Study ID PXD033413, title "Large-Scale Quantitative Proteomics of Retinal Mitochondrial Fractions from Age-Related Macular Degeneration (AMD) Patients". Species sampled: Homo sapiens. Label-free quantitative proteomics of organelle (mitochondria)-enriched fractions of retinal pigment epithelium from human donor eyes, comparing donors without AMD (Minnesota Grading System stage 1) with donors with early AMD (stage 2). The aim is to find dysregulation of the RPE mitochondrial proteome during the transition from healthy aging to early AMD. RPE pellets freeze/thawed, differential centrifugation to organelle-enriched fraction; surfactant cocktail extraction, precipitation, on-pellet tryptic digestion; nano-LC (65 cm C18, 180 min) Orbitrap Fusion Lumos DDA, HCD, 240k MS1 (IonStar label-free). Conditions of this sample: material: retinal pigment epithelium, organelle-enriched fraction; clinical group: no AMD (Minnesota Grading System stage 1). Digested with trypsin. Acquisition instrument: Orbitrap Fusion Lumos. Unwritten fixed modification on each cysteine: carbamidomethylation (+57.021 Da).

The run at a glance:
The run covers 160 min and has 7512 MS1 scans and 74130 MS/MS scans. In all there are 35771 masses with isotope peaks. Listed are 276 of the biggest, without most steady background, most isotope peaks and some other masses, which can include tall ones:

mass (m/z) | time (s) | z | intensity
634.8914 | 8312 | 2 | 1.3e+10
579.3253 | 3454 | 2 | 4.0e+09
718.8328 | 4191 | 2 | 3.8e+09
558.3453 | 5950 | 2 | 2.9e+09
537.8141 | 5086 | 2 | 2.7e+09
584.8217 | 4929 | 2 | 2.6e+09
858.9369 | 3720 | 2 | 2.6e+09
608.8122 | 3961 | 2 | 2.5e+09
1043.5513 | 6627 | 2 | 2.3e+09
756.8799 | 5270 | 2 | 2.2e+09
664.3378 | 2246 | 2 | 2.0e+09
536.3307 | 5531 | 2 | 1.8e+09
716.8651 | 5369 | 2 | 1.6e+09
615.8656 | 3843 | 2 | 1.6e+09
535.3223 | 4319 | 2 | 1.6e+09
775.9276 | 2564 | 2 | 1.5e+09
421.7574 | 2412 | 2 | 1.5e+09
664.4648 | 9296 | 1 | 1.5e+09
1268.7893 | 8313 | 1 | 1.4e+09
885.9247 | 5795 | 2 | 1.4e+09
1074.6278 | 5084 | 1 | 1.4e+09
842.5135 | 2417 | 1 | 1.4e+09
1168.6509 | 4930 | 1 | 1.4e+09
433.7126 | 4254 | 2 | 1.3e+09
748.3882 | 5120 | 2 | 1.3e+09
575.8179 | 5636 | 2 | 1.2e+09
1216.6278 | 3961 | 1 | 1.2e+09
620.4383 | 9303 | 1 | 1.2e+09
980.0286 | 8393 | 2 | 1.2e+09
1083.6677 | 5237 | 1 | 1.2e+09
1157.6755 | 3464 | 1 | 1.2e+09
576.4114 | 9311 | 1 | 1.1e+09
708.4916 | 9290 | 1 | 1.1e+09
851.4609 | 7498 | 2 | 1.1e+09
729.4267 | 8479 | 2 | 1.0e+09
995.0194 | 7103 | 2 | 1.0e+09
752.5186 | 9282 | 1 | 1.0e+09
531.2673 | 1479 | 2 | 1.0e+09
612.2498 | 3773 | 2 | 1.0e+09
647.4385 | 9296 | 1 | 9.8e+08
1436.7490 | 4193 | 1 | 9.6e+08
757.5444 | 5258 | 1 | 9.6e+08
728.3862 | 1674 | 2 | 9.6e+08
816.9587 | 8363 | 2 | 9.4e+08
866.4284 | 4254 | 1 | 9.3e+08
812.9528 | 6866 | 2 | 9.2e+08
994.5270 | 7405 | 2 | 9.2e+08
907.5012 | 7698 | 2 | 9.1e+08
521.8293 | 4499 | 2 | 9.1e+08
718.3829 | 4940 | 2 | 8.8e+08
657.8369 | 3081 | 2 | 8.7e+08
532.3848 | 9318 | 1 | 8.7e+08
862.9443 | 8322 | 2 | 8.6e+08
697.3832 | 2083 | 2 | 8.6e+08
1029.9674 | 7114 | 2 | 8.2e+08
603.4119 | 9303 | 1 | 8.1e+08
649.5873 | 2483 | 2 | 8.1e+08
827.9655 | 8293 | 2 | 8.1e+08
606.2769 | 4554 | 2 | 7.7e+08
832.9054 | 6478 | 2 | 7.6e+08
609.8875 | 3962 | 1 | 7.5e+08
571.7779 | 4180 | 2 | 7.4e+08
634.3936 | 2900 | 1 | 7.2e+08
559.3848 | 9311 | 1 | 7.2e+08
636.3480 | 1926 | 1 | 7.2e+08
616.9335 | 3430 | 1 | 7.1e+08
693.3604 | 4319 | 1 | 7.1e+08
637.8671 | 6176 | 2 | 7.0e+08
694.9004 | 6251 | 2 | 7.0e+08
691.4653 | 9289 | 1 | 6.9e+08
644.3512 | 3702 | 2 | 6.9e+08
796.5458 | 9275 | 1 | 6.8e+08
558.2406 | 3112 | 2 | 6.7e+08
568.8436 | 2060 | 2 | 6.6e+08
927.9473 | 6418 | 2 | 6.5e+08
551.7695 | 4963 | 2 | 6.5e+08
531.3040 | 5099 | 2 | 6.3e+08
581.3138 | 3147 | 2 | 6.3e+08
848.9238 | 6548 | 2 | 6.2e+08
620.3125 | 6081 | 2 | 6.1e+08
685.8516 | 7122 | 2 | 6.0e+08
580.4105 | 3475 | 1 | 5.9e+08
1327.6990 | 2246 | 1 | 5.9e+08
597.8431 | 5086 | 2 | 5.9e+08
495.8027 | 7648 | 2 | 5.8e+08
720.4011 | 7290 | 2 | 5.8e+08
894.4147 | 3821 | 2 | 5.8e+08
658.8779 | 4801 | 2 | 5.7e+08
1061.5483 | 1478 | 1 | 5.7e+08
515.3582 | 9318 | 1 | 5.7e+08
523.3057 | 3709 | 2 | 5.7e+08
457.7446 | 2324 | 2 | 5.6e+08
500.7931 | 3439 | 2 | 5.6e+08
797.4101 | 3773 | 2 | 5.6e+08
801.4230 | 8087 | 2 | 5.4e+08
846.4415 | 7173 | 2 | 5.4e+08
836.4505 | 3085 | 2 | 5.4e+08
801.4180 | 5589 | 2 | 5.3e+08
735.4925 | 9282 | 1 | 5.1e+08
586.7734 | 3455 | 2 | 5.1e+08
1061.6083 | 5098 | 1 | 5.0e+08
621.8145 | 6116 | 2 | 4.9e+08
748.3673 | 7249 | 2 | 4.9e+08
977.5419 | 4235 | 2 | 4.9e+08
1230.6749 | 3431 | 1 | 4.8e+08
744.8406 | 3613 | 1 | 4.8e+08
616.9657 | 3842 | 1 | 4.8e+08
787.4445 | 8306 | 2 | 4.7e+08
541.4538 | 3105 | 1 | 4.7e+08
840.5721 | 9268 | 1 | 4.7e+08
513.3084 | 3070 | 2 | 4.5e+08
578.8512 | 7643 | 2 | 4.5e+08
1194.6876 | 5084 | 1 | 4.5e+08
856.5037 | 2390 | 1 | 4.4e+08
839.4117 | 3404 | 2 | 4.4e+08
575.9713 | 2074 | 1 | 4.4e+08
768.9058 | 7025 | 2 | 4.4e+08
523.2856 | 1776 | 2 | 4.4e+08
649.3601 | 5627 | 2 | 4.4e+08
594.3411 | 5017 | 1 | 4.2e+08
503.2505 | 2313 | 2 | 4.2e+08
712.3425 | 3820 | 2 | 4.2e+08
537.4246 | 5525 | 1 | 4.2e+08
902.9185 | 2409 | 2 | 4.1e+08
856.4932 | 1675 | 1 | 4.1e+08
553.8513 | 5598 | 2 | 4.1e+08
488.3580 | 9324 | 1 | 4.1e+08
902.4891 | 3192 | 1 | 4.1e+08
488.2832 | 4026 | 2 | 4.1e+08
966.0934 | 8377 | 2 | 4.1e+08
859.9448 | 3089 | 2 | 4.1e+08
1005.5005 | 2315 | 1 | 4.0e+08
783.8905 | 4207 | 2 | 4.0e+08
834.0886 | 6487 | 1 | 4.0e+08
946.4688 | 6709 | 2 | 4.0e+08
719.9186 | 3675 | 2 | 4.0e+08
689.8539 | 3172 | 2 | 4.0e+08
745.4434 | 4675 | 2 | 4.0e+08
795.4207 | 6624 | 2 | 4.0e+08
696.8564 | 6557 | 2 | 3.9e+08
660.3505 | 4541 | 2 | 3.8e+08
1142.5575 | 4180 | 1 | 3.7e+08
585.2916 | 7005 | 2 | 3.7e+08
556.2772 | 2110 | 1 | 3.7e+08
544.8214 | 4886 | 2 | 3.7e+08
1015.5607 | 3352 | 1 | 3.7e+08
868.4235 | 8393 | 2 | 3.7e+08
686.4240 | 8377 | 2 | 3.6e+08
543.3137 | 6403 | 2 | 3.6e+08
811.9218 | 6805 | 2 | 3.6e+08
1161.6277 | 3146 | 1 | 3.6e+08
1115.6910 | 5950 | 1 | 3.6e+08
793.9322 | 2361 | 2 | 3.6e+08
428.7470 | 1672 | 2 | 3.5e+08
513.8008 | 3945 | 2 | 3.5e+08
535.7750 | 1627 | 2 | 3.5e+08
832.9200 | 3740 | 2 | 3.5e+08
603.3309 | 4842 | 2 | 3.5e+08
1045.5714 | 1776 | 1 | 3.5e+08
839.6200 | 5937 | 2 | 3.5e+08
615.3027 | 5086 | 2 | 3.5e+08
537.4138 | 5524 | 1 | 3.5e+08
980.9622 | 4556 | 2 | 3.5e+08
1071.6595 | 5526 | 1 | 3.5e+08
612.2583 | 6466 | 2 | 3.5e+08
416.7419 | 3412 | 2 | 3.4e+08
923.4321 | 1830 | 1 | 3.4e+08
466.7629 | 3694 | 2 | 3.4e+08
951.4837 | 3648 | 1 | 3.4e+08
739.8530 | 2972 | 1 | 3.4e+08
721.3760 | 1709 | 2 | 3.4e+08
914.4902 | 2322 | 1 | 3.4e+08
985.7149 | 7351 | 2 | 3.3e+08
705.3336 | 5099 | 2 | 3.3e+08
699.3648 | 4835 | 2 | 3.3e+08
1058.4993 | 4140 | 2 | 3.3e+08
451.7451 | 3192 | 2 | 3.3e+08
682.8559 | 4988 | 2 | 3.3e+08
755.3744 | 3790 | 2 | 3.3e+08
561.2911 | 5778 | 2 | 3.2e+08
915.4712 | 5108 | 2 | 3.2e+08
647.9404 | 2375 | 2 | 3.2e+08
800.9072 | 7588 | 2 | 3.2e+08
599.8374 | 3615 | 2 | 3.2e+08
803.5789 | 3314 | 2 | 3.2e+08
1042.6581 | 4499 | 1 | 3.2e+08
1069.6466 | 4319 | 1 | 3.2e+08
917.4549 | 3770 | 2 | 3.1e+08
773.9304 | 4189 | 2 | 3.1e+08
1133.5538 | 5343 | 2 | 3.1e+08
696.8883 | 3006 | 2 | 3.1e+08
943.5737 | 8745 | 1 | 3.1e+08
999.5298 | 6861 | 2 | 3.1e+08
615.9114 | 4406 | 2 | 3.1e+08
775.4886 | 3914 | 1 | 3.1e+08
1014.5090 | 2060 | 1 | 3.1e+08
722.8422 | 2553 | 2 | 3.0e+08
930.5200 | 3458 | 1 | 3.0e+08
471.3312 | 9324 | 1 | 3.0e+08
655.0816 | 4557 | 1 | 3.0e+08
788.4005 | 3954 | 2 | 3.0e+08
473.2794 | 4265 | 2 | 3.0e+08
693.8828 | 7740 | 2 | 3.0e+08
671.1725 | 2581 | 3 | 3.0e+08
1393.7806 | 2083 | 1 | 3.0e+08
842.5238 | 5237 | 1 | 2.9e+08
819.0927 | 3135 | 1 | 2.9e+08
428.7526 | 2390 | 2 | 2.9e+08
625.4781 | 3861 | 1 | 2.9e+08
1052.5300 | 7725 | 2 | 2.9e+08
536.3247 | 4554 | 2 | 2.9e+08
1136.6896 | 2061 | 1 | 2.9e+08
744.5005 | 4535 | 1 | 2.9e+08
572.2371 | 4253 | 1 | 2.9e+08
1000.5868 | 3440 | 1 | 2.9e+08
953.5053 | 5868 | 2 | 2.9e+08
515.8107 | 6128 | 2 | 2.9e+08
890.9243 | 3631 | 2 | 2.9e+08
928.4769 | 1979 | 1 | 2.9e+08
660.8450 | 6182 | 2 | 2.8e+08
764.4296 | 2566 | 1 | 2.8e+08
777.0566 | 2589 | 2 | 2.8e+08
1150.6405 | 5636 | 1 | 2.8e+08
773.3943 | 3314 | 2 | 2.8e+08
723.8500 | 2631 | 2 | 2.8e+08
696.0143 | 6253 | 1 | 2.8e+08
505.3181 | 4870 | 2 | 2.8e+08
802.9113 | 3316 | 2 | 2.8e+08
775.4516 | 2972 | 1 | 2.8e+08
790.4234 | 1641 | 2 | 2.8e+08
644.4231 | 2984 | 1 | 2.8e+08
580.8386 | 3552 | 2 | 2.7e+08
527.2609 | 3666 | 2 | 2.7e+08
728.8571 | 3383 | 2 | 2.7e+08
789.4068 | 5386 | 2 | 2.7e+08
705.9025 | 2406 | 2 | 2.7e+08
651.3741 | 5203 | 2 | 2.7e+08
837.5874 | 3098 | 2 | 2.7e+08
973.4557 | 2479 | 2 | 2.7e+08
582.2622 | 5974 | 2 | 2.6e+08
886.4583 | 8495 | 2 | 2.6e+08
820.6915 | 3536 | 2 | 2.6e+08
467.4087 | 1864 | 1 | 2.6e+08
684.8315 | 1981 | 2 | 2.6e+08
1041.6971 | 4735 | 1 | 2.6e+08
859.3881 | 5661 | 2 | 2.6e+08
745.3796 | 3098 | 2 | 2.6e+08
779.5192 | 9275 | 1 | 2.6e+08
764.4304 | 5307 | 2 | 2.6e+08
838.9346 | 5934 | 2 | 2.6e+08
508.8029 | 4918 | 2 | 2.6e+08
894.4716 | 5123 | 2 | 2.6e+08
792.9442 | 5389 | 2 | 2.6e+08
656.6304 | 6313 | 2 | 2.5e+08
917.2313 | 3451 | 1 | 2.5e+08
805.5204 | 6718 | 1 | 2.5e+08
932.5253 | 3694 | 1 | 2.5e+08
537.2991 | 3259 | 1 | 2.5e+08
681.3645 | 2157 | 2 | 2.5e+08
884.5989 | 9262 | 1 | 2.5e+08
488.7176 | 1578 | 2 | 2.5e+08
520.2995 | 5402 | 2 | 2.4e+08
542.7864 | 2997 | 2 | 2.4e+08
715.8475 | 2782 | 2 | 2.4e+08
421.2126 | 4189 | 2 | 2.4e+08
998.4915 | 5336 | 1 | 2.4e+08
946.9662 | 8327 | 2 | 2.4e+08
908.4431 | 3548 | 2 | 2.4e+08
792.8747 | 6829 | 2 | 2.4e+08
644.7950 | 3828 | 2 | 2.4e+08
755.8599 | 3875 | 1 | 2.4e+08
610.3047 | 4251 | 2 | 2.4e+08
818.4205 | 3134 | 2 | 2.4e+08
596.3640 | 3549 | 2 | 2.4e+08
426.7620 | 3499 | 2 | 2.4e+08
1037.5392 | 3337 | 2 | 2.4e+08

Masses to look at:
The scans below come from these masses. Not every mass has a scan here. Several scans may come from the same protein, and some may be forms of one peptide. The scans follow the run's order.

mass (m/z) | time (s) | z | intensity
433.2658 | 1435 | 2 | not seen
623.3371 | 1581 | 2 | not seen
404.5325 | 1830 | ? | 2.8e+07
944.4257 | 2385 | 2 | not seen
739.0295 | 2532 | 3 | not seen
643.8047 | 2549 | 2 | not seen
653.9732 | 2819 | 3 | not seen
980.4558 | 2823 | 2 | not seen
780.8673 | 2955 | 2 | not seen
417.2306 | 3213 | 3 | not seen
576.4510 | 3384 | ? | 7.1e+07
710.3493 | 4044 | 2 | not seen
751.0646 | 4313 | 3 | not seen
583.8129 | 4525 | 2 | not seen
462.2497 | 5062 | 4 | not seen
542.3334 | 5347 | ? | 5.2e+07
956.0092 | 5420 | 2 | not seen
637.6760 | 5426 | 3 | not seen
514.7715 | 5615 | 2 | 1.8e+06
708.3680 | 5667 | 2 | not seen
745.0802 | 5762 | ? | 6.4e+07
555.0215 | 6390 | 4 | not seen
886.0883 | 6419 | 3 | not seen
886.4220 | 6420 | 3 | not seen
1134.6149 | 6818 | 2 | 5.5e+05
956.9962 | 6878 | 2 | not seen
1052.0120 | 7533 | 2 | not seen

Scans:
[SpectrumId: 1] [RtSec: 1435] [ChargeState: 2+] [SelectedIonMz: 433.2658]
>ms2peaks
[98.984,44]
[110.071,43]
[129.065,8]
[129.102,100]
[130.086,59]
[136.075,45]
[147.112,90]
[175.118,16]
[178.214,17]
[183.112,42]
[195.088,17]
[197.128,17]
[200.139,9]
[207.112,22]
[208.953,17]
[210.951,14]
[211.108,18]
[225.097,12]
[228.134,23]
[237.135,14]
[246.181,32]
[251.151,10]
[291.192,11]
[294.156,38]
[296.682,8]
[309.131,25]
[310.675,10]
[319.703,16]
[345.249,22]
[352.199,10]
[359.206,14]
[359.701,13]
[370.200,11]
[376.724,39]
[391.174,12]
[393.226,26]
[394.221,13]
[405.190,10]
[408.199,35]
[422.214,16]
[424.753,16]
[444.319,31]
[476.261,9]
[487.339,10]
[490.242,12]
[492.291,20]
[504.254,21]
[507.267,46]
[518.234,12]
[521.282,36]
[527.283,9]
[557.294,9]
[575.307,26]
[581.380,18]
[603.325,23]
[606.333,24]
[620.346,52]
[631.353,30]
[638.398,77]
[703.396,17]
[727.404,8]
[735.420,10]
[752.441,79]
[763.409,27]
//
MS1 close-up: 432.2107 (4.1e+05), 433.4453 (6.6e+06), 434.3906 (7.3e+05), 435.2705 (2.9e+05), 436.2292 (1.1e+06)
Marked peaks:
- imm(H), 110.071
- y1-H2O, 129.102
- y1-NH3, 130.086
- y1, 147.112
- GH internal, 195.088
- a2, 200.139
- b2-NH3, 211.108
- b2, 228.134
- HV internal, 237.135
- y2, 246.181
- y5++, 291.192
- GHV internal, 294.156
- NGH internal, 309.131
- y6++, 319.703
- y3, 345.249
- y7++, 376.724
- GHVV internal, 393.226
- a4, 394.221
- b4-NH3, 405.190
- NGHV internal, 408.199
- b4, 422.214
- parent-NH3++, 424.753
- y4, 444.319
- b5-NH3, 504.254
- b5, 521.282
- y5, 581.380
- b6-NH3, 603.325
- b6, 620.346
- y6, 638.398
- y7-NH3, 735.420
- y7, 752.441
Top candidate: LNGHVVVK - confident

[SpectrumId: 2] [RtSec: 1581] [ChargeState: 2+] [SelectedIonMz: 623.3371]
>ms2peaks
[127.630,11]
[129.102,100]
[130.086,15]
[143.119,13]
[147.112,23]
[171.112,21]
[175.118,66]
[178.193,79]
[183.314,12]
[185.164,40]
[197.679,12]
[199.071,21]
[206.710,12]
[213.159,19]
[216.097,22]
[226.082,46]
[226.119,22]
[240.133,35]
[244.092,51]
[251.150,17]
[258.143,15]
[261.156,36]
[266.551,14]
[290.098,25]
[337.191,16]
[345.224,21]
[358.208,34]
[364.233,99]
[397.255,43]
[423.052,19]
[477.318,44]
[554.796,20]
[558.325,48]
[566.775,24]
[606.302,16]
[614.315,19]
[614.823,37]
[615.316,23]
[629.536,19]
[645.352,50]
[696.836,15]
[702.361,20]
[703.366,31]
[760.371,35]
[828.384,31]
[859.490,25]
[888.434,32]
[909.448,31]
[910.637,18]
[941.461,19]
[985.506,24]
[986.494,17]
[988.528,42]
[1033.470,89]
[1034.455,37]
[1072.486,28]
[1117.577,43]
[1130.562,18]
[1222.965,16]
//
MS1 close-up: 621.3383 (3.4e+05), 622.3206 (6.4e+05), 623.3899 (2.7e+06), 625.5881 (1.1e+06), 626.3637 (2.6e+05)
Marked peaks:
- y1-H2O, 129.102
- y1-NH3, 130.086
- y1, 147.112
- b2-H2O, 240.133
- b2, 258.143
- y2, 261.156
- y5, 558.325
- parent-NH3++, 614.823
- y6, 645.352
- y8, 859.490
- b9, 985.506
- y9, 988.528
- y10, 1117.577
Top candidate: KEETISPSLNK - confident

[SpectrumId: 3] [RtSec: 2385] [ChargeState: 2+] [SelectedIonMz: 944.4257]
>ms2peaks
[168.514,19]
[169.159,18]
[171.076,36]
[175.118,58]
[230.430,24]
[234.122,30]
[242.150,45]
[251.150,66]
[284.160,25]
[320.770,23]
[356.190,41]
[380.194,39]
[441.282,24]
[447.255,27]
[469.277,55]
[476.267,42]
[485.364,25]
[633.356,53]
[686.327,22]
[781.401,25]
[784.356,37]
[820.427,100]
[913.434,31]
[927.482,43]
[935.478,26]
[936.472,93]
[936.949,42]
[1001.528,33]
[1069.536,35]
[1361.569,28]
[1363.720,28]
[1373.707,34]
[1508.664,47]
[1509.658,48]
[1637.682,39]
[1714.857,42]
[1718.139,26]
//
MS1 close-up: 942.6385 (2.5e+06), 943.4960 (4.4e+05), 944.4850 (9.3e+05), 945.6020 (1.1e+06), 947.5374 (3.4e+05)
Marked peaks:
- y1, 175.118
- b2, 251.150
- b3, 380.194
- y10, 1361.569
- y11, 1508.664
- y11 iso1, 1509.658
- y12, 1637.682
Top candidate: LHEFEEQCVQEHFR - probable

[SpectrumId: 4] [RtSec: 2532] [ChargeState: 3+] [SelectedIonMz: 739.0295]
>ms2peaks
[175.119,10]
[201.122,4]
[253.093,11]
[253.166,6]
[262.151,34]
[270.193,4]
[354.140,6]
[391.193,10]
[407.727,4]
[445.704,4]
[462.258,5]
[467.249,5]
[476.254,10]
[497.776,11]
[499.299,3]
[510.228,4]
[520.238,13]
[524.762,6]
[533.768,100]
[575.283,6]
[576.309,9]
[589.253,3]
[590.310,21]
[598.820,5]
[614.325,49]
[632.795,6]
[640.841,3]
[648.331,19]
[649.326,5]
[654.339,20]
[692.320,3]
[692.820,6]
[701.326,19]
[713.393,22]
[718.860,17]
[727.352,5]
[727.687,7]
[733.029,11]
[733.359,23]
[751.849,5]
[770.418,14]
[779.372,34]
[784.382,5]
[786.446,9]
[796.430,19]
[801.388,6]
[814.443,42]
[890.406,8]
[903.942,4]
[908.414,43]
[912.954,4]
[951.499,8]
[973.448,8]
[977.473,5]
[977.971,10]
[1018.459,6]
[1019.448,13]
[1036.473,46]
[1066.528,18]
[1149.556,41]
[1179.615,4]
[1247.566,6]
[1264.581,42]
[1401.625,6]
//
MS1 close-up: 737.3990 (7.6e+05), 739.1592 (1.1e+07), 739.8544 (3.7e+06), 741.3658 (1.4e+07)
Marked peaks:
- y1, 175.119
- VT internal, 201.122
- HD internal, 253.093
- b2-NH3, 253.166
- y2, 262.151
- b2, 270.193
- THD internal, 354.140
- y3, 391.193
- b8++, 407.727
- y7-H2O++, 445.704
- b9-H2O++, 467.249
- b9++, 476.254
- b5, 499.299
- y8-NH3++, 510.228
- y4, 520.238
- b10-H2O++, 524.762
- b10++, 533.768
- y9++, 575.283
- b11++, 590.310
- b6, 614.325
- y10++, 632.795
- y5, 648.331
- b12++, 654.339
- y11-H2O++, 692.320
- y11-H2O++ iso1, 692.820
- y11++, 701.326
- b7, 713.393
- b13++, 718.860
- parent-H2O+++, 733.029
- parent-NH3+++, 733.359
- y12++, 751.849
- y6, 779.372
- b14++, 784.382
- a8, 786.446
- b8-H2O, 796.430
- y13++, 801.388
- b8, 814.443
- y7-H2O, 890.406
- b16-H2O++, 903.942
- y7, 908.414
- b16++, 912.954
- b9, 951.499
- y17++, 973.448
- b17++, 977.473
- b17++ iso1, 977.971
- y8-H2O, 1018.459
- y8-NH3, 1019.448
- y8, 1036.473
- b10, 1066.528
- y9, 1149.556
- b11, 1179.615
- y10-NH3, 1247.566
- y10, 1264.581
Top candidate: LRGTADVTHDLQEMKEESR - confident

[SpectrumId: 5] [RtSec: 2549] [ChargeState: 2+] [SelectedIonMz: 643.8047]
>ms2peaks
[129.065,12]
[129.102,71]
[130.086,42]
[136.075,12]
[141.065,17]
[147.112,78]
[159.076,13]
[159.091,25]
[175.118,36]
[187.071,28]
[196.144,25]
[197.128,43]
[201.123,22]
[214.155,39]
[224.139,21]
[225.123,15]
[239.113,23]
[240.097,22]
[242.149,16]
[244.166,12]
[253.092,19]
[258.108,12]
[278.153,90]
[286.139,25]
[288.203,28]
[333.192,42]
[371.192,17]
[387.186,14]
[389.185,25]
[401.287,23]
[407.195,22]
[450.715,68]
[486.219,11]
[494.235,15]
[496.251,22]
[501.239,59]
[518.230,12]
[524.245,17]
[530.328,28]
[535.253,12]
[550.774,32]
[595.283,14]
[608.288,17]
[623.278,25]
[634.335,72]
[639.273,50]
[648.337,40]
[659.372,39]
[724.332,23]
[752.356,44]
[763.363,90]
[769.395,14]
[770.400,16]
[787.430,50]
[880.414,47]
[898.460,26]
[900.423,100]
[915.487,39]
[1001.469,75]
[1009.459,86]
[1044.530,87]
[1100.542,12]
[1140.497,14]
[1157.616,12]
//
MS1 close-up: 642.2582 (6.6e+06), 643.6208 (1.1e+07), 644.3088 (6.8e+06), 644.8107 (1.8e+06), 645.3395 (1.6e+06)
Marked peaks:
- y1-H2O, 129.102
- y1-NH3, 130.086
- y1, 147.112
- a2, 159.076
- b2, 187.071
- VT internal, 201.123
- LQ-CO internal, 214.155
- TH internal, 239.113
- QE-H2O internal, 240.097
- LQ internal, 242.149
- HD internal, 253.092
- QE internal, 258.108
- y2, 278.153
- b3, 286.139
- LQE internal, 371.192
- b4, 387.186
- y3-H2O, 389.185
- y3, 407.195
- y7++, 450.715
- DLQE internal, 486.219
- HDLQ internal, 494.235
- a5, 496.251
- y8++, 501.239
- y4-NH3, 518.230
- b5, 524.245
- y4, 535.253
- y9++, 550.774
- y10++, 608.288
- b6, 639.273
- y5, 648.337
- b7, 752.356
- y6, 763.363
- b8, 880.414
- y7, 900.423
- y8, 1001.469
- b9, 1009.459
- y9, 1100.542
- b10, 1140.497
Top candidate: ADVTHDLQEMK - confident

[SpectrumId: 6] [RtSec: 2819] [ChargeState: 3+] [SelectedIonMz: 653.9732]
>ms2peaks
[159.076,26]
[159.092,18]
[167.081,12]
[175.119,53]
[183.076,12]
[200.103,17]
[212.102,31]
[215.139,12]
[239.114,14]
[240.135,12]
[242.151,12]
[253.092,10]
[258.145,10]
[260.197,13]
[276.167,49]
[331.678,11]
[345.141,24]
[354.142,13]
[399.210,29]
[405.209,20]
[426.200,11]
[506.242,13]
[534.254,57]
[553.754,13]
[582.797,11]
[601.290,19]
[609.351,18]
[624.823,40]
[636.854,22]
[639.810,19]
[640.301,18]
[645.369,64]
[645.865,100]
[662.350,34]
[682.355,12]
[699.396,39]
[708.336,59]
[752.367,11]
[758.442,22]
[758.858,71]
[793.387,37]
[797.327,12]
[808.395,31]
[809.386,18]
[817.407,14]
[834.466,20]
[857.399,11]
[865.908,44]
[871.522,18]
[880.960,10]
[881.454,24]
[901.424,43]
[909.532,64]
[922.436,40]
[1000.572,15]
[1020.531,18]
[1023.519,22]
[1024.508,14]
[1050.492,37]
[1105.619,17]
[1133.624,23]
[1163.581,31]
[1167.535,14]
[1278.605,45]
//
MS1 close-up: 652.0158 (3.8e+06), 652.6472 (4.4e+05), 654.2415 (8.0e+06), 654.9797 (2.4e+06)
Marked peaks:
- b2, 159.076
- y1, 175.119
- b3-H2O, 212.102
- TH internal, 239.114
- KE-H2O internal, 240.135
- LQ internal, 242.151
- HD internal, 253.092
- KE internal, 258.145
- y5++, 331.678
- b4, 345.141
- THD internal, 354.142
- y3, 405.209
- b5-H2O, 426.200
- y4, 534.254
- y15+++, 601.290
- y10++, 639.810
- y5, 662.350
- y11++, 708.336
- y12++, 758.858
- y6, 793.387
- y13++, 808.395
- y14-NH3++, 857.399
- y14++, 865.908
- y15++, 901.424
- y7, 922.436
- y8, 1050.492
- y9, 1163.581
- b11, 1167.535
- y10, 1278.605
Top candidate: GTADVTHDLQEMKEE[Methyl]SR - possible / GTADVTHDLQEMKEESR[Methyl] - unlikely / GTADVTHDLQEMKE[Methyl]ESR - unlikely
Too few site-determining ions to place the modification firmly.

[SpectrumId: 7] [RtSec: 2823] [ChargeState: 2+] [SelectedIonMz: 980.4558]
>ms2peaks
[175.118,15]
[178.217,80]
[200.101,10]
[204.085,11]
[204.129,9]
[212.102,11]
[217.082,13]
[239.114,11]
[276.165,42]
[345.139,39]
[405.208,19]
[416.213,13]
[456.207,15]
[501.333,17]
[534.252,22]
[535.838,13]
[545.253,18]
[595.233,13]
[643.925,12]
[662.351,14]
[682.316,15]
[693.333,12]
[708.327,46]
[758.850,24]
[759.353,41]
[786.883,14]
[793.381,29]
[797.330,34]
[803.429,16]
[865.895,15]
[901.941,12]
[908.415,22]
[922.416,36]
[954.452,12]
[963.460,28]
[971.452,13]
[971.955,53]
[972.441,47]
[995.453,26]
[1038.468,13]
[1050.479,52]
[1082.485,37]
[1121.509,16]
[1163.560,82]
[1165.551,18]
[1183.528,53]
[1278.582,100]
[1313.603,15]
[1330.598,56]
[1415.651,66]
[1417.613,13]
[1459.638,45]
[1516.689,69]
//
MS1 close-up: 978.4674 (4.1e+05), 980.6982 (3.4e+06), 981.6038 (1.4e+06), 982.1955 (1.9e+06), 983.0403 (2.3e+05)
Marked peaks:
- y1, 175.118
- b3-H2O, 212.102
- TH internal, 239.114
- b4, 345.139
- y3, 405.208
- y4, 534.252
- b6, 545.253
- y5, 662.351
- b7, 682.316
- y11++, 708.327
- y12++, 758.850
- y12++ iso1, 759.353
- y6, 793.381
- b8, 797.330
- y14++, 865.895
- y7, 922.416
- parent-H2O++, 971.452
- b10, 1038.468
- y8, 1050.479
- y9, 1163.560
- y10, 1278.582
- y11, 1415.651
- y12, 1516.689
Top candidate: GTADVTHDLQEMKEE[Methyl]SR - possible / GTADVTHDLQEMKEESR[Methyl] - unlikely / GTADVTHDLQEMKE[Methyl]ESR - unlikely
Too few site-determining ions to place the modification firmly.

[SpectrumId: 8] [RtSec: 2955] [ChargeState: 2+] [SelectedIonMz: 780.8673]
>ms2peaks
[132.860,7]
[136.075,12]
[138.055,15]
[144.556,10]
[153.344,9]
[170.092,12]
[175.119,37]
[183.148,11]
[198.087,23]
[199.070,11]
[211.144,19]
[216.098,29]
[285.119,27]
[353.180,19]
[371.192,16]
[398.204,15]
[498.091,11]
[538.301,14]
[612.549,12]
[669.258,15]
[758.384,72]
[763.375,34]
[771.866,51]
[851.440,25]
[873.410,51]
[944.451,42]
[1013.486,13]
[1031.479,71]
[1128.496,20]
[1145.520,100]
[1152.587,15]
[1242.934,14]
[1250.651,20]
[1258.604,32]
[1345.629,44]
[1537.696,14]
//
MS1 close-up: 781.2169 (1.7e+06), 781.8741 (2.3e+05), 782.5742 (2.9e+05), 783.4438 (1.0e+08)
Marked peaks:
- imm(Y), 136.075
- y1, 175.119
- b2-H2O, 198.087
- b2-NH3, 199.070
- b2, 216.098
- b3-H2O, 285.119
- b4-H2O, 398.204
- y4, 538.301
- y6, 758.384
- parent-H2O++, 771.866
- y7, 873.410
- y8, 944.451
- y9, 1031.479
- y10-NH3, 1128.496
- y10, 1145.520
- y11, 1258.604
- y12, 1345.629
Top candidate: QSSINSADGYSLYR - confident

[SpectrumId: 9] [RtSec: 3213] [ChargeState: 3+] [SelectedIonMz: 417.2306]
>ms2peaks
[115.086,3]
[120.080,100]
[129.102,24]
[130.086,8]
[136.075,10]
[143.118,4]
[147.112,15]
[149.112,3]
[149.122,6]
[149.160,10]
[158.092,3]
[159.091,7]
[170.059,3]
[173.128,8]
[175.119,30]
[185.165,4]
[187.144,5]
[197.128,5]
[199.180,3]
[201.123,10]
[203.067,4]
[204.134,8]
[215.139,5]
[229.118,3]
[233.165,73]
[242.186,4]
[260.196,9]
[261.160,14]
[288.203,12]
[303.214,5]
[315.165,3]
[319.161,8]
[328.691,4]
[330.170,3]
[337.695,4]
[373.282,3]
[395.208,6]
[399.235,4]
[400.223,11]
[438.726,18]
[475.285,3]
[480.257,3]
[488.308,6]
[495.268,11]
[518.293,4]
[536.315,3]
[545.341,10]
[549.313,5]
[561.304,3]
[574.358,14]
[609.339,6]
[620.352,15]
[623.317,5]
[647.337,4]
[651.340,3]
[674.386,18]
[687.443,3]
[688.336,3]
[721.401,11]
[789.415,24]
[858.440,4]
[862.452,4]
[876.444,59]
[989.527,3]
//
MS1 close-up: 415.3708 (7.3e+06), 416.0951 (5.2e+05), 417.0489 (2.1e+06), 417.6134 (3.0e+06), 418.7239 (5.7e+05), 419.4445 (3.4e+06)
Marked peaks:
- imm(F), 120.080
- y1-NH3, 158.092
- LS-CO internal, 173.128
- y1, 175.119
- LS internal, 201.123
- SD internal, 203.067
- a2, 233.165
- LK internal, 242.186
- b2, 261.160
- y2, 303.214
- y5-H2O++, 328.691
- y5++, 337.695
- y6++, 395.208
- y7++, 438.726
- y8++, 495.268
- y4, 545.341
- y5, 674.386
- y6, 789.415
- y7-H2O, 858.440
- y7, 876.444
- y8, 989.527
Top candidate: LFLSDEELKR - confident

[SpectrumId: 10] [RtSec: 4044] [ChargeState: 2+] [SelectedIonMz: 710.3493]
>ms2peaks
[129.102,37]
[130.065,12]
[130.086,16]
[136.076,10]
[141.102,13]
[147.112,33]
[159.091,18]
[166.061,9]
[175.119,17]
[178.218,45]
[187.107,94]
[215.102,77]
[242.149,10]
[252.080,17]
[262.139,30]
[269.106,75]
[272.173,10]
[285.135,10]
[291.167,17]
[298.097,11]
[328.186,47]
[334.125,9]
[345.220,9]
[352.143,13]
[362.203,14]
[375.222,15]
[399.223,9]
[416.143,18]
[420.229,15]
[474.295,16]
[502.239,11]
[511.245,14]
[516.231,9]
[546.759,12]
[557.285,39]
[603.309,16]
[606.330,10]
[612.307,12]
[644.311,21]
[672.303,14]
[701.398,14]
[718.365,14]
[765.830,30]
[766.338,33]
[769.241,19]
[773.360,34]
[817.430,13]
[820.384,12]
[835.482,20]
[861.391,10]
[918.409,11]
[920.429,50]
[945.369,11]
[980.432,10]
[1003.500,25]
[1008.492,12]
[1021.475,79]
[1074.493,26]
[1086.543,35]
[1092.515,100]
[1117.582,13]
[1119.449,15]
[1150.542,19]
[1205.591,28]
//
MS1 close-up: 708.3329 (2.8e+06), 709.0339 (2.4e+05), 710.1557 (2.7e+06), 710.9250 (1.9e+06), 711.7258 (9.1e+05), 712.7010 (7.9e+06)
Marked peaks:
- y1-H2O, 129.102
- y1-NH3, 130.086
- y1, 147.112
- a2, 187.107
- b2, 215.102
- HC internal, 298.097
- b3, 328.186
- b4, 399.223
- y3, 420.229
- y8-H2O++, 502.239
- y8++, 511.245
- y9++, 546.759
- y4, 557.285
- y6, 773.360
- y7, 920.429
- y8, 1021.475
- y9-H2O, 1074.493
- y9, 1092.515
- y10, 1205.591
Top candidate: DVIATFTDHCIK - confident
Probably mixed in: MHM[Oxidation]WVEDVLDK, 2+, precursor 709.82. Ions: y2 262.139, b2 269.106, y3 375.222, b3 416.143, y4 474.295, y6 718.365, y7 817.430, y9 1150.542

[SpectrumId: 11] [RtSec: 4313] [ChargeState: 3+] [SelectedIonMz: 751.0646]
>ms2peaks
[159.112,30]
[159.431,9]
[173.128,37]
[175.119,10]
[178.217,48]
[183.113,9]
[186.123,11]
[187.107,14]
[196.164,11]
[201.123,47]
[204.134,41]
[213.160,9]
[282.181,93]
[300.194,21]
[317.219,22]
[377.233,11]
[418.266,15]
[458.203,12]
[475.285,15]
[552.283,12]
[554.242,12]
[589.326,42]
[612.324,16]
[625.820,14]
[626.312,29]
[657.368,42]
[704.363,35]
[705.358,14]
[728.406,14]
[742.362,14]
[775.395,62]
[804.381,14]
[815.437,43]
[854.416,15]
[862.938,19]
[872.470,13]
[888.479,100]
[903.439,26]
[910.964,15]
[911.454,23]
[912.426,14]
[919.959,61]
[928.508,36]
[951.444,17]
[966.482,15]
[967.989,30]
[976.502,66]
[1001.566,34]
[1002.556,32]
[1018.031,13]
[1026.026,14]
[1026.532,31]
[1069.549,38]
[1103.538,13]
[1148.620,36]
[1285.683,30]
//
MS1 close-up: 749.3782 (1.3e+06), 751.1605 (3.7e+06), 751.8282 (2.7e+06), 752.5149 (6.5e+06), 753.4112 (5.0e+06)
Marked peaks:
- y3++, 159.112
- a2, 173.128
- b2-H2O, 183.113
- y2-H2O, 186.123
- y2-NH3, 187.107
- b2, 201.123
- y2, 204.134
- VL internal, 213.160
- b3-H2O, 282.181
- b3, 300.194
- y3, 317.219
- y4, 418.266
- y5, 475.285
- b10++, 552.283
- y6, 589.326
- b11++, 625.820
- y7, 704.363
- b7, 728.406
- y8, 775.395
- y16-NH3++, 854.416
- y16++, 862.938
- y9, 888.479
- y17-H2O++, 910.964
- y17-NH3++, 911.454
- y17++, 919.959
- b9, 966.482
- b18++, 967.989
- y18++, 976.502
- y10, 1001.566
- y19++, 1026.026
- y19++ iso1, 1026.532
- y20++, 1069.549
- b10, 1103.538
- y11, 1148.620
- y12, 1285.683
Top candidate: LSVLNNSHTHFILADNGTLGK - confident

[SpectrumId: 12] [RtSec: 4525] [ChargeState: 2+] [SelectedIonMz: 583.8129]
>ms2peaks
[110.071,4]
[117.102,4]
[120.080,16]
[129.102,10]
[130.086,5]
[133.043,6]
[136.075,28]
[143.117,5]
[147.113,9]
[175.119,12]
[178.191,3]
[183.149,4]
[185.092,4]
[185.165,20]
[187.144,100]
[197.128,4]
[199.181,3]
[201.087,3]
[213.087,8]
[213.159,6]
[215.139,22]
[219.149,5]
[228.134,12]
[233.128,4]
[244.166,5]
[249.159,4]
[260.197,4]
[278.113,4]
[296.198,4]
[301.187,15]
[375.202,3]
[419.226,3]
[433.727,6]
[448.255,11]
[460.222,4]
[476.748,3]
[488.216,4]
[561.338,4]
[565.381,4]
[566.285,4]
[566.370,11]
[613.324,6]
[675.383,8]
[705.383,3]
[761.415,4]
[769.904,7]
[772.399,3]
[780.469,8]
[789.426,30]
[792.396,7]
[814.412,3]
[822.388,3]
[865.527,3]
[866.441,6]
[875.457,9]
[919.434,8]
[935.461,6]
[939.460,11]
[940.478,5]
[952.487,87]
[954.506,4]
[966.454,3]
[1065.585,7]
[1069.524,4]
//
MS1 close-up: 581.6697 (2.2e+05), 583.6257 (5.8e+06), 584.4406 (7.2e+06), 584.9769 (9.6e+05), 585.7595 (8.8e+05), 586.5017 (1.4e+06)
Marked peaks:
- imm(F), 120.080
- y1-H2O, 129.102
- y1-NH3, 130.086
- imm(Y), 136.075
- y1, 147.113
- a2, 187.144
- b2-H2O, 197.128
- b2, 215.139
- NL internal, 228.134
- y2, 244.166
- YN internal, 278.113
- y3, 301.187
- NLF internal, 375.202
- y4, 448.255
- y8++, 476.748
- y5, 561.338
- y6, 675.383
- y7-NH3, 772.399
- y7, 789.426
- b7, 866.441
- y8-NH3, 935.461
- y8, 952.487
Top candidate: TLYNNLFGPK - confident

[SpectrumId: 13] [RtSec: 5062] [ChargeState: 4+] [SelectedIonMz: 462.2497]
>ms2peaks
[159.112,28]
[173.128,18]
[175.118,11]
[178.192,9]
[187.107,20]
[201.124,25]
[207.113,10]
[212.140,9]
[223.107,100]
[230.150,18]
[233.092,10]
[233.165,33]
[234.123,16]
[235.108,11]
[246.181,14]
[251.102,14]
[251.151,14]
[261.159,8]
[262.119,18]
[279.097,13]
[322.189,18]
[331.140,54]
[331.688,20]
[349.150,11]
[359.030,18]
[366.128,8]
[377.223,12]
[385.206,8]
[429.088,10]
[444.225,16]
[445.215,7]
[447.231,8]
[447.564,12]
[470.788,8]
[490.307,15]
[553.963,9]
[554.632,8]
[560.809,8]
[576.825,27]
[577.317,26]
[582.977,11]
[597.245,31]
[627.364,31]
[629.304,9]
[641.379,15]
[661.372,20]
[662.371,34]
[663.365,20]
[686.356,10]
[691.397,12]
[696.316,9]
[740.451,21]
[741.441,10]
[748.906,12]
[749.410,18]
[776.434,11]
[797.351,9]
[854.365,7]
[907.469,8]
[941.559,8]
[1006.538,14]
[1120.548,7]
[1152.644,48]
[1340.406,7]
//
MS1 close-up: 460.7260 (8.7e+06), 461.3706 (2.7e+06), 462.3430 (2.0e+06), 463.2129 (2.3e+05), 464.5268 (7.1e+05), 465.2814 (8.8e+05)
Marked peaks:
- a2, 159.112
- b2, 187.107
- y2, 246.181
- SYD internal, 366.128
- y3, 377.223
- y8++, 470.788
- y4, 490.307
- y14+++, 553.963
- y10++, 576.825
- y15+++, 582.977
- y5, 627.364
- y12++, 691.397
- y6, 740.451
- y13++, 748.906
- y13++ iso1, 749.410
- y10, 1152.644
Top candidate: VSYDTKPDSLLHLMVK - confident

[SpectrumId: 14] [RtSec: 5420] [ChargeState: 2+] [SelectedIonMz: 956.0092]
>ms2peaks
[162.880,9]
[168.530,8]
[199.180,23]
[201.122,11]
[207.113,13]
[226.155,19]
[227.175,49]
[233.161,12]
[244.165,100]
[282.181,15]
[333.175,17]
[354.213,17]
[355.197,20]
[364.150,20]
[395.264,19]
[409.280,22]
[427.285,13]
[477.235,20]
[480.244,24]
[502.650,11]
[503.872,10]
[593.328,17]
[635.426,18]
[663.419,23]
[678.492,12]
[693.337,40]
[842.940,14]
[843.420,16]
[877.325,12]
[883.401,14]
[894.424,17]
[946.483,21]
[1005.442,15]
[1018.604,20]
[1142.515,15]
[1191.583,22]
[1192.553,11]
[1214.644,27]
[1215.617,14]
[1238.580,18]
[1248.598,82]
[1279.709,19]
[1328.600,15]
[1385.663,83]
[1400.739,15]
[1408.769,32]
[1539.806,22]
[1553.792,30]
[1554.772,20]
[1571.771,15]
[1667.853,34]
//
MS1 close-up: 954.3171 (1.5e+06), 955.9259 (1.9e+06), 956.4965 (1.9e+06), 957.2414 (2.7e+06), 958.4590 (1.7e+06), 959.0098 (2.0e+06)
Marked peaks:
- a2, 199.180
- IS internal, 201.122
- y2-H2O, 226.155
- b2, 227.175
- y2, 244.165
- y3-H2O, 354.213
- y3-NH3, 355.197
- b4-H2O, 409.280
- b4, 427.285
- a6, 635.426
- b6, 663.419
- y12++, 693.337
- y15++, 842.940
- b10, 1018.604
- y10, 1191.583
- y11, 1248.598
- b12, 1279.709
- y12, 1385.663
- b13, 1408.769
- b14, 1539.806
- y14, 1571.771
- b15, 1667.853
Top candidate: LLISVHGGLQNFEMQPK - confident

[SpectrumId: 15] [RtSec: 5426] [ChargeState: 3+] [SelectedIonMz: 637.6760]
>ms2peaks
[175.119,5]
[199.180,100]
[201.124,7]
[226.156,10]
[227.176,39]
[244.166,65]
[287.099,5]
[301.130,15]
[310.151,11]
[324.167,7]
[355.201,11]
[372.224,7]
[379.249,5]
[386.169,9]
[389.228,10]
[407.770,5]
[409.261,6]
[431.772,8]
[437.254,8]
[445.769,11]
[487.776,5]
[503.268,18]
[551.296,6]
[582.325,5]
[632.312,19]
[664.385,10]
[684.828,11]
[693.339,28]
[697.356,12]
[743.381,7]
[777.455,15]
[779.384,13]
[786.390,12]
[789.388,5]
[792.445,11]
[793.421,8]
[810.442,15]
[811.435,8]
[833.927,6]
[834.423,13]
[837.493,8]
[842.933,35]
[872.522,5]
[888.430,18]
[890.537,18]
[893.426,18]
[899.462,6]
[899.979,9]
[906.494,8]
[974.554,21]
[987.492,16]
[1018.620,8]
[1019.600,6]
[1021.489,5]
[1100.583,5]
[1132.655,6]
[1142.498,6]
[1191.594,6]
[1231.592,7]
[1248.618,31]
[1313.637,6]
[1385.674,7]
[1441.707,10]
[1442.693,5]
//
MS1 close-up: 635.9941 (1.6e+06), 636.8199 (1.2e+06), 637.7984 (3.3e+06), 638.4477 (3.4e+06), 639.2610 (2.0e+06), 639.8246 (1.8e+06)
Same neutral mass as scan 14, at another charge and at about the same time. The peaks in common include scan 14's b2, b10, y2, y10, y11, y12, y12++ and y15++.
Marked peaks:
- a2, 199.180
- IS internal, 201.124
- y2-H2O, 226.156
- b2, 227.176
- y2, 244.166
- SVH internal, 324.167
- y3-NH3, 355.201
- y3, 372.224
- b8++, 389.228
- ISVH internal, 437.254
- b9++, 445.769
- y4, 503.268
- y5, 632.312
- y12-NH3++, 684.828
- y12++, 693.339
- b8, 777.455
- y6, 779.384
- y14++, 786.390
- y15-H2O++, 833.927
- b15++, 834.423
- y15++, 842.933
- b9-H2O, 872.522
- b9, 890.537
- y7, 893.426
- y16++, 899.462
- b10, 1018.620
- y8, 1021.489
- b11, 1132.655
- y10, 1191.594
- y11-NH3, 1231.592
- y11, 1248.618
- y12, 1385.674
Top candidate: LLISVHGGLQNFEMQPK - confident
Probably mixed in: DLKPENILVDNDFHIK, 3+, precursor 637.34. Ions: b6 697.356, b7 810.442, y7 888.430, y8 987.492, y9 1100.583

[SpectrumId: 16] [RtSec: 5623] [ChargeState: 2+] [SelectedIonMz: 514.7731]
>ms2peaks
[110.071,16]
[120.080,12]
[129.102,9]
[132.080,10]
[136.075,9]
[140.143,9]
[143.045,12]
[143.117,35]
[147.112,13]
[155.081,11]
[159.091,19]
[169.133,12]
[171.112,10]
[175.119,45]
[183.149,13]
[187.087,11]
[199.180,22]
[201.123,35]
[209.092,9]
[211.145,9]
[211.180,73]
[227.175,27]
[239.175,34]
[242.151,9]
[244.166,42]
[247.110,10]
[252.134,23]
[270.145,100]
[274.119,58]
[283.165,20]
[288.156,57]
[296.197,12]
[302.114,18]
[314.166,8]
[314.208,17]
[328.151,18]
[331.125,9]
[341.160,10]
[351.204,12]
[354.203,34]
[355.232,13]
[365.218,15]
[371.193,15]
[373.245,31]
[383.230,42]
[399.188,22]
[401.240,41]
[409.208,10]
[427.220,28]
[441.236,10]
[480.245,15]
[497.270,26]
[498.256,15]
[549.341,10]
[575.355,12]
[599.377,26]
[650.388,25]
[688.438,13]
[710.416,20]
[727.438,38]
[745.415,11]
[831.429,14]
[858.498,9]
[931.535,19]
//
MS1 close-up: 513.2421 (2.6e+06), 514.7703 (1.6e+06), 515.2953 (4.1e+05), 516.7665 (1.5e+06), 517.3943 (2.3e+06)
Marked peaks:
- y1-H2O, 129.102
- y1, 147.112
- imm(W), 159.091
- y2, 244.166
- a2, 274.119
- b2, 302.114
- y5, 599.377
- y6, 727.438
Top candidate: DWQLELPK - probable

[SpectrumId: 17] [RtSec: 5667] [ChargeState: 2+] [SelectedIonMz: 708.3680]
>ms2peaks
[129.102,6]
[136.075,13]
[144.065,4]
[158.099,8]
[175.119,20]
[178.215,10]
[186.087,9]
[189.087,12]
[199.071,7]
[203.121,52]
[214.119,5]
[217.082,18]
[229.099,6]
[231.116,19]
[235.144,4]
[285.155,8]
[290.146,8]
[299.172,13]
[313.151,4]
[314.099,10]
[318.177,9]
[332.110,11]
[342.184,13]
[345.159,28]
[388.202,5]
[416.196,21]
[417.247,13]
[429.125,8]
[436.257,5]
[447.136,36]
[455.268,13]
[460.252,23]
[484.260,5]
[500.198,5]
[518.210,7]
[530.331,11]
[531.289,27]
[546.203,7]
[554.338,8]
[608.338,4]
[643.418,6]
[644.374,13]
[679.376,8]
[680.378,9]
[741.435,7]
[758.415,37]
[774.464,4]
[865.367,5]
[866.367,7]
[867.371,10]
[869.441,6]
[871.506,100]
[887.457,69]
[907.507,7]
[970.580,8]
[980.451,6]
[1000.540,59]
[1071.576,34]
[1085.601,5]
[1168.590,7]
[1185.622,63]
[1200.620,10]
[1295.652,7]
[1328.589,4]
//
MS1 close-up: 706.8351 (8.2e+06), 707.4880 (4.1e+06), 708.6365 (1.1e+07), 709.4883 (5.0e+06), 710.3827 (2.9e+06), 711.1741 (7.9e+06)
Marked peaks:
- y1, 175.119
- NA internal, 186.087
- a2, 203.121
- VN internal, 214.119
- b2, 231.116
- VNA internal, 285.155
- y2, 290.146
- NAL internal, 299.172
- b3, 345.159
- a4, 388.202
- b4, 416.196
- y4, 460.252
- y5, 531.289
- y6, 644.374
- y7, 758.415
- y8-H2O, 869.441
- y8, 887.457
- y9, 1000.540
- y10, 1071.576
- y11-NH3, 1168.590
- y11, 1185.622
Top candidate: MVNALENLAGIDR - confident

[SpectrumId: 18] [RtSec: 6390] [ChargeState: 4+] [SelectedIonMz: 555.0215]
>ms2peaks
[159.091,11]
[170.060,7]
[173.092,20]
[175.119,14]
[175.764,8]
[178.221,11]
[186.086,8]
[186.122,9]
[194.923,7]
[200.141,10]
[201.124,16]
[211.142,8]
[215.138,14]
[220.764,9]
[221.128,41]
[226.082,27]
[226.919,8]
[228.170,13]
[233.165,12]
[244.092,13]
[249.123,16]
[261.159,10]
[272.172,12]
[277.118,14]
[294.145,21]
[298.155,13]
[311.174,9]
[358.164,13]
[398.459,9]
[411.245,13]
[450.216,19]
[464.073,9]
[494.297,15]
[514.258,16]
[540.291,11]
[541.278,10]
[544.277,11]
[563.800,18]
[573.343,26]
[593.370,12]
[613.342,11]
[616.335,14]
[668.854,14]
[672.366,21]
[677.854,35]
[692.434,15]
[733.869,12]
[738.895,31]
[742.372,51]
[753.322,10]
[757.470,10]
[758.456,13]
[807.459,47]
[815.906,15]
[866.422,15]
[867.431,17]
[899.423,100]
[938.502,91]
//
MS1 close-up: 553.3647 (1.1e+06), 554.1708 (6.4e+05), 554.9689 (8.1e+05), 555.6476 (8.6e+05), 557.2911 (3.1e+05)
Marked peaks:
- y1, 175.119
- b2-H2O, 226.082
- b2, 244.092
- EEV internal, 358.164
- y3, 411.245
- y7++, 450.216
- y8++, 514.258
- y4, 540.291
- y13+++, 544.277
- y9++, 563.800
- y10++, 613.342
- y11-H2O++, 668.854
- y11++, 677.854
- y12-NH3++, 733.869
- y12++, 742.372
- y13++, 815.906
- y14++, 866.422
- y7, 899.423
Top candidate: ENLETFEEVVKPMMEHVR - confident

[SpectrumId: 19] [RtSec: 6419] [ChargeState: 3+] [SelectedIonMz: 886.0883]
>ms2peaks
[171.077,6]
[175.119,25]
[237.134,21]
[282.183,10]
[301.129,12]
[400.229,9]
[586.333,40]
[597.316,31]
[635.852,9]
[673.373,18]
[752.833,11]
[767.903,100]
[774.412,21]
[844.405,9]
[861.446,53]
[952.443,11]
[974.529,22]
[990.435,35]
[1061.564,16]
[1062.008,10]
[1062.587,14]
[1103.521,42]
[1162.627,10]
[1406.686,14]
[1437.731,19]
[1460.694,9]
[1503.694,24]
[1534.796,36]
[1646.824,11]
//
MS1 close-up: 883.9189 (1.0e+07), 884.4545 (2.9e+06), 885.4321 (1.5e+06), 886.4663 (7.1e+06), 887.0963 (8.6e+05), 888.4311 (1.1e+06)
Marked peaks:
- y1, 175.119
- b2, 301.129
- y6, 586.333
- y7, 673.373
- y8, 774.412
- y9, 861.446
- y10, 974.529
- b8, 990.435
- y11, 1061.564
- b9, 1103.521
- y14, 1406.686
Top candidate: YHFNGEELLFEDTSLSTSPGTGVR - confident

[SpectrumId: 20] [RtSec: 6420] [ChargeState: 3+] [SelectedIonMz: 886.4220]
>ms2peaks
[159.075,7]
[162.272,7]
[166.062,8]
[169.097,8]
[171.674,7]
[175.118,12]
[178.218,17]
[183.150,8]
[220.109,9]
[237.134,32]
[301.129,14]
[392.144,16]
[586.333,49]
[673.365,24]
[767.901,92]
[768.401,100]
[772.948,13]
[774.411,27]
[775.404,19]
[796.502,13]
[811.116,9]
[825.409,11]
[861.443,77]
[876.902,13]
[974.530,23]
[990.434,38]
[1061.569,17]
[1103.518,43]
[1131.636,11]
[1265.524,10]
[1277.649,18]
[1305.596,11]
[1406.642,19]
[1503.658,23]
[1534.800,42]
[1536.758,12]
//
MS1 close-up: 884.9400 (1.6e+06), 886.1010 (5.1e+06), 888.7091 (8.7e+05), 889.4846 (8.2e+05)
Marked peaks:
- GT internal, 159.075
- y1, 175.118
- b2, 301.129
- FED internal, 392.144
- y6, 586.333
- y7, 673.365
- y8, 774.411
- y16-NH3++, 825.409
- y9, 861.443
- y10, 974.530
- b8, 990.434
- y11, 1061.569
- b9, 1103.518
- y13, 1277.649
Top candidate: YHFNGEELLFEDTSLSTSPGTGVR with an M+1 precursor - probable

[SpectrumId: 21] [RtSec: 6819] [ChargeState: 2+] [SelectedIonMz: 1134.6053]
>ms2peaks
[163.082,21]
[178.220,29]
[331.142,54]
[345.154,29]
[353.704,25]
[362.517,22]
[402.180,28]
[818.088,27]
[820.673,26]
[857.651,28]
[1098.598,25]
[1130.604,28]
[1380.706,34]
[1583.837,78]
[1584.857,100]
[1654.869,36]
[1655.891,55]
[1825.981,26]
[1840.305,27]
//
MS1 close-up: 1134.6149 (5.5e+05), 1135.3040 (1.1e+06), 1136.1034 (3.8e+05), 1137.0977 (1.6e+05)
Marked peaks:
- b3, 331.142
- CAIG internal, 402.180
- y10, 1130.604
- y14, 1583.837
- y15, 1654.869
Top candidate: VCAIGIAPWGIVENKEDLVGK - possible

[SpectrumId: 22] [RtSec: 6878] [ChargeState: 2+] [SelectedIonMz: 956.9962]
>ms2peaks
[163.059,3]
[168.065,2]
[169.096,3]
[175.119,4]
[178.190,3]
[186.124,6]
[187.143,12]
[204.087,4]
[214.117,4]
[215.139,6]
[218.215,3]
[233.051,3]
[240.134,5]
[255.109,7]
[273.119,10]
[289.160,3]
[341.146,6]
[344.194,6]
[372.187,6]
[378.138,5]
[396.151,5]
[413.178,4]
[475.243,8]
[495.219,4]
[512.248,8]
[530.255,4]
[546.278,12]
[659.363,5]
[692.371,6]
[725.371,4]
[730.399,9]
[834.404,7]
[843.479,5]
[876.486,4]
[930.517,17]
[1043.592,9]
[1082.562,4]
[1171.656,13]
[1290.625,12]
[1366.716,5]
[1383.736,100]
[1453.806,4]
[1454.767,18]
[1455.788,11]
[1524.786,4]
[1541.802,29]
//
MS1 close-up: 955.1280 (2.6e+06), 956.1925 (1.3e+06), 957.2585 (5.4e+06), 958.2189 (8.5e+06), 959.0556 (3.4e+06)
Marked peaks:
- AP internal, 169.096
- y1, 175.119
- NV-CO internal, 186.124
- NV internal, 214.117
- b3-H2O, 255.109
- b3, 273.119
- y2, 289.160
- PDQ internal, 341.146
- a4, 344.194
- b4, 372.187
- y3, 475.243
- b6-H2O, 512.248
- b6, 530.255
- y4, 546.278
- y5, 659.363
- y12++, 692.371
- y6, 730.399
- y7, 843.479
- y8, 930.517
- y9, 1043.592
- y10, 1171.656
- y12-NH3, 1366.716
- y12, 1383.736
- y13, 1454.767
- y14-NH3, 1524.786
- y14, 1541.802
Top candidate: GTNVSAPDQLSLALAWNR - confident

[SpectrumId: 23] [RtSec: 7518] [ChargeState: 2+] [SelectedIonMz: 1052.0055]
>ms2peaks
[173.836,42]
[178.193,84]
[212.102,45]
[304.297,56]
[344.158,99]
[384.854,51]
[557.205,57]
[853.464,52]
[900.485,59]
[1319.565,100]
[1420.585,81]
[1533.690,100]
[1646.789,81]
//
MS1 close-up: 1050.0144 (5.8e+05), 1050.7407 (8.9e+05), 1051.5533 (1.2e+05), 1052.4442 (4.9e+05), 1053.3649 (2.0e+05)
Marked peaks:
- b4, 344.158
- y10, 1319.565
- y11, 1420.585
- y12, 1533.690
- y13, 1646.789
Top candidate: SANALILTYDITCEESFR - probable

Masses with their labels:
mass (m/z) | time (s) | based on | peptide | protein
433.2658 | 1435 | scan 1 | LNGHVVVK | MLEC
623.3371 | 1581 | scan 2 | KEETISPSLNK | TRPM1
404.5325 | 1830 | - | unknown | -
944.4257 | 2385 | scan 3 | LHEFEEQCVQEHFR | TRPM1
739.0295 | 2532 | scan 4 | LRGTADVTHDLQEMKEESR | SLC2A1
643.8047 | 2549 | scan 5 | ADVTHDLQEMK | SLC2A1
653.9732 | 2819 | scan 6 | GTADVTHDLQEMKEE[Methyl]SR (uncertain) | SLC2A1, if the peptide is right
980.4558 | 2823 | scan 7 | GTADVTHDLQEMKEE[Methyl]SR (site uncertain) | SLC2A1
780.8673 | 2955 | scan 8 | QSSINSADGYSLYR | TRPM1
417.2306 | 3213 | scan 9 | LFLSDEELKR | TRPM1
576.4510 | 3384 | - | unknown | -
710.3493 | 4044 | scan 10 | DVIATFTDHCIK | ZZEF1
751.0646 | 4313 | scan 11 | LSVLNNSHTHFILADNGTLGK | TRPM1
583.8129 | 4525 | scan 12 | TLYNNLFGPK | TRPM1
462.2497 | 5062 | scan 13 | VSYDTKPDSLLHLMVK | TRPM1
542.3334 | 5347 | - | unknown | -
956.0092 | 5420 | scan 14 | LLISVHGGLQNFEMQPK | TRPM1
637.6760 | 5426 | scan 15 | LLISVHGGLQNFEMQPK | TRPM1
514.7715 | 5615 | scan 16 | DWQLELPK | TRPM1
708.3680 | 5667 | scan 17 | MVNALENLAGIDR | TRPM1
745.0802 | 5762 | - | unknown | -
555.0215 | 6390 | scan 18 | ENLETFEEVVKPMMEHVR | TSC1
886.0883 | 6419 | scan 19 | YHFNGEELLFEDTSLSTSPGTGVR | TRPM1
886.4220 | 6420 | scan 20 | YHFNGEELLFEDTSLSTSPGTGVR with an M+1 precursor | TRPM1
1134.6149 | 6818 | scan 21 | VCAIGIAPWGIVENKEDLVGK (uncertain) | TRPM1, if the peptide is right
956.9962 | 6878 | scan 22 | GTNVSAPDQLSLALAWNR | TRPM1
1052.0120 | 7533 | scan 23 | SANALILTYDITCEESFR | RAB30

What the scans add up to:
- Scans 2, 3, 8, 9, 11, 12, 13, 14, 15, 16, 17, 19, 20 and 22: 12 peptides of Transient receptor potential cation channel subfamily M member 1 (TRPM1, Q7Z4N2). These scans cover residues 75-115, 199-219, 366-383, 556-565, 1145-1168, 1227-1239, 1261-1298 and 1373-1383 of its 1603 residues. Scan 21 may belong here too.
- Scans 4, 5 and 7: 3 peptides of Solute carrier family 2, facilitated glucose transporter member 1 (SLC2A1, P11166). These scans cover residues 231-249 of its 492 residues. Scan 6 may belong here too.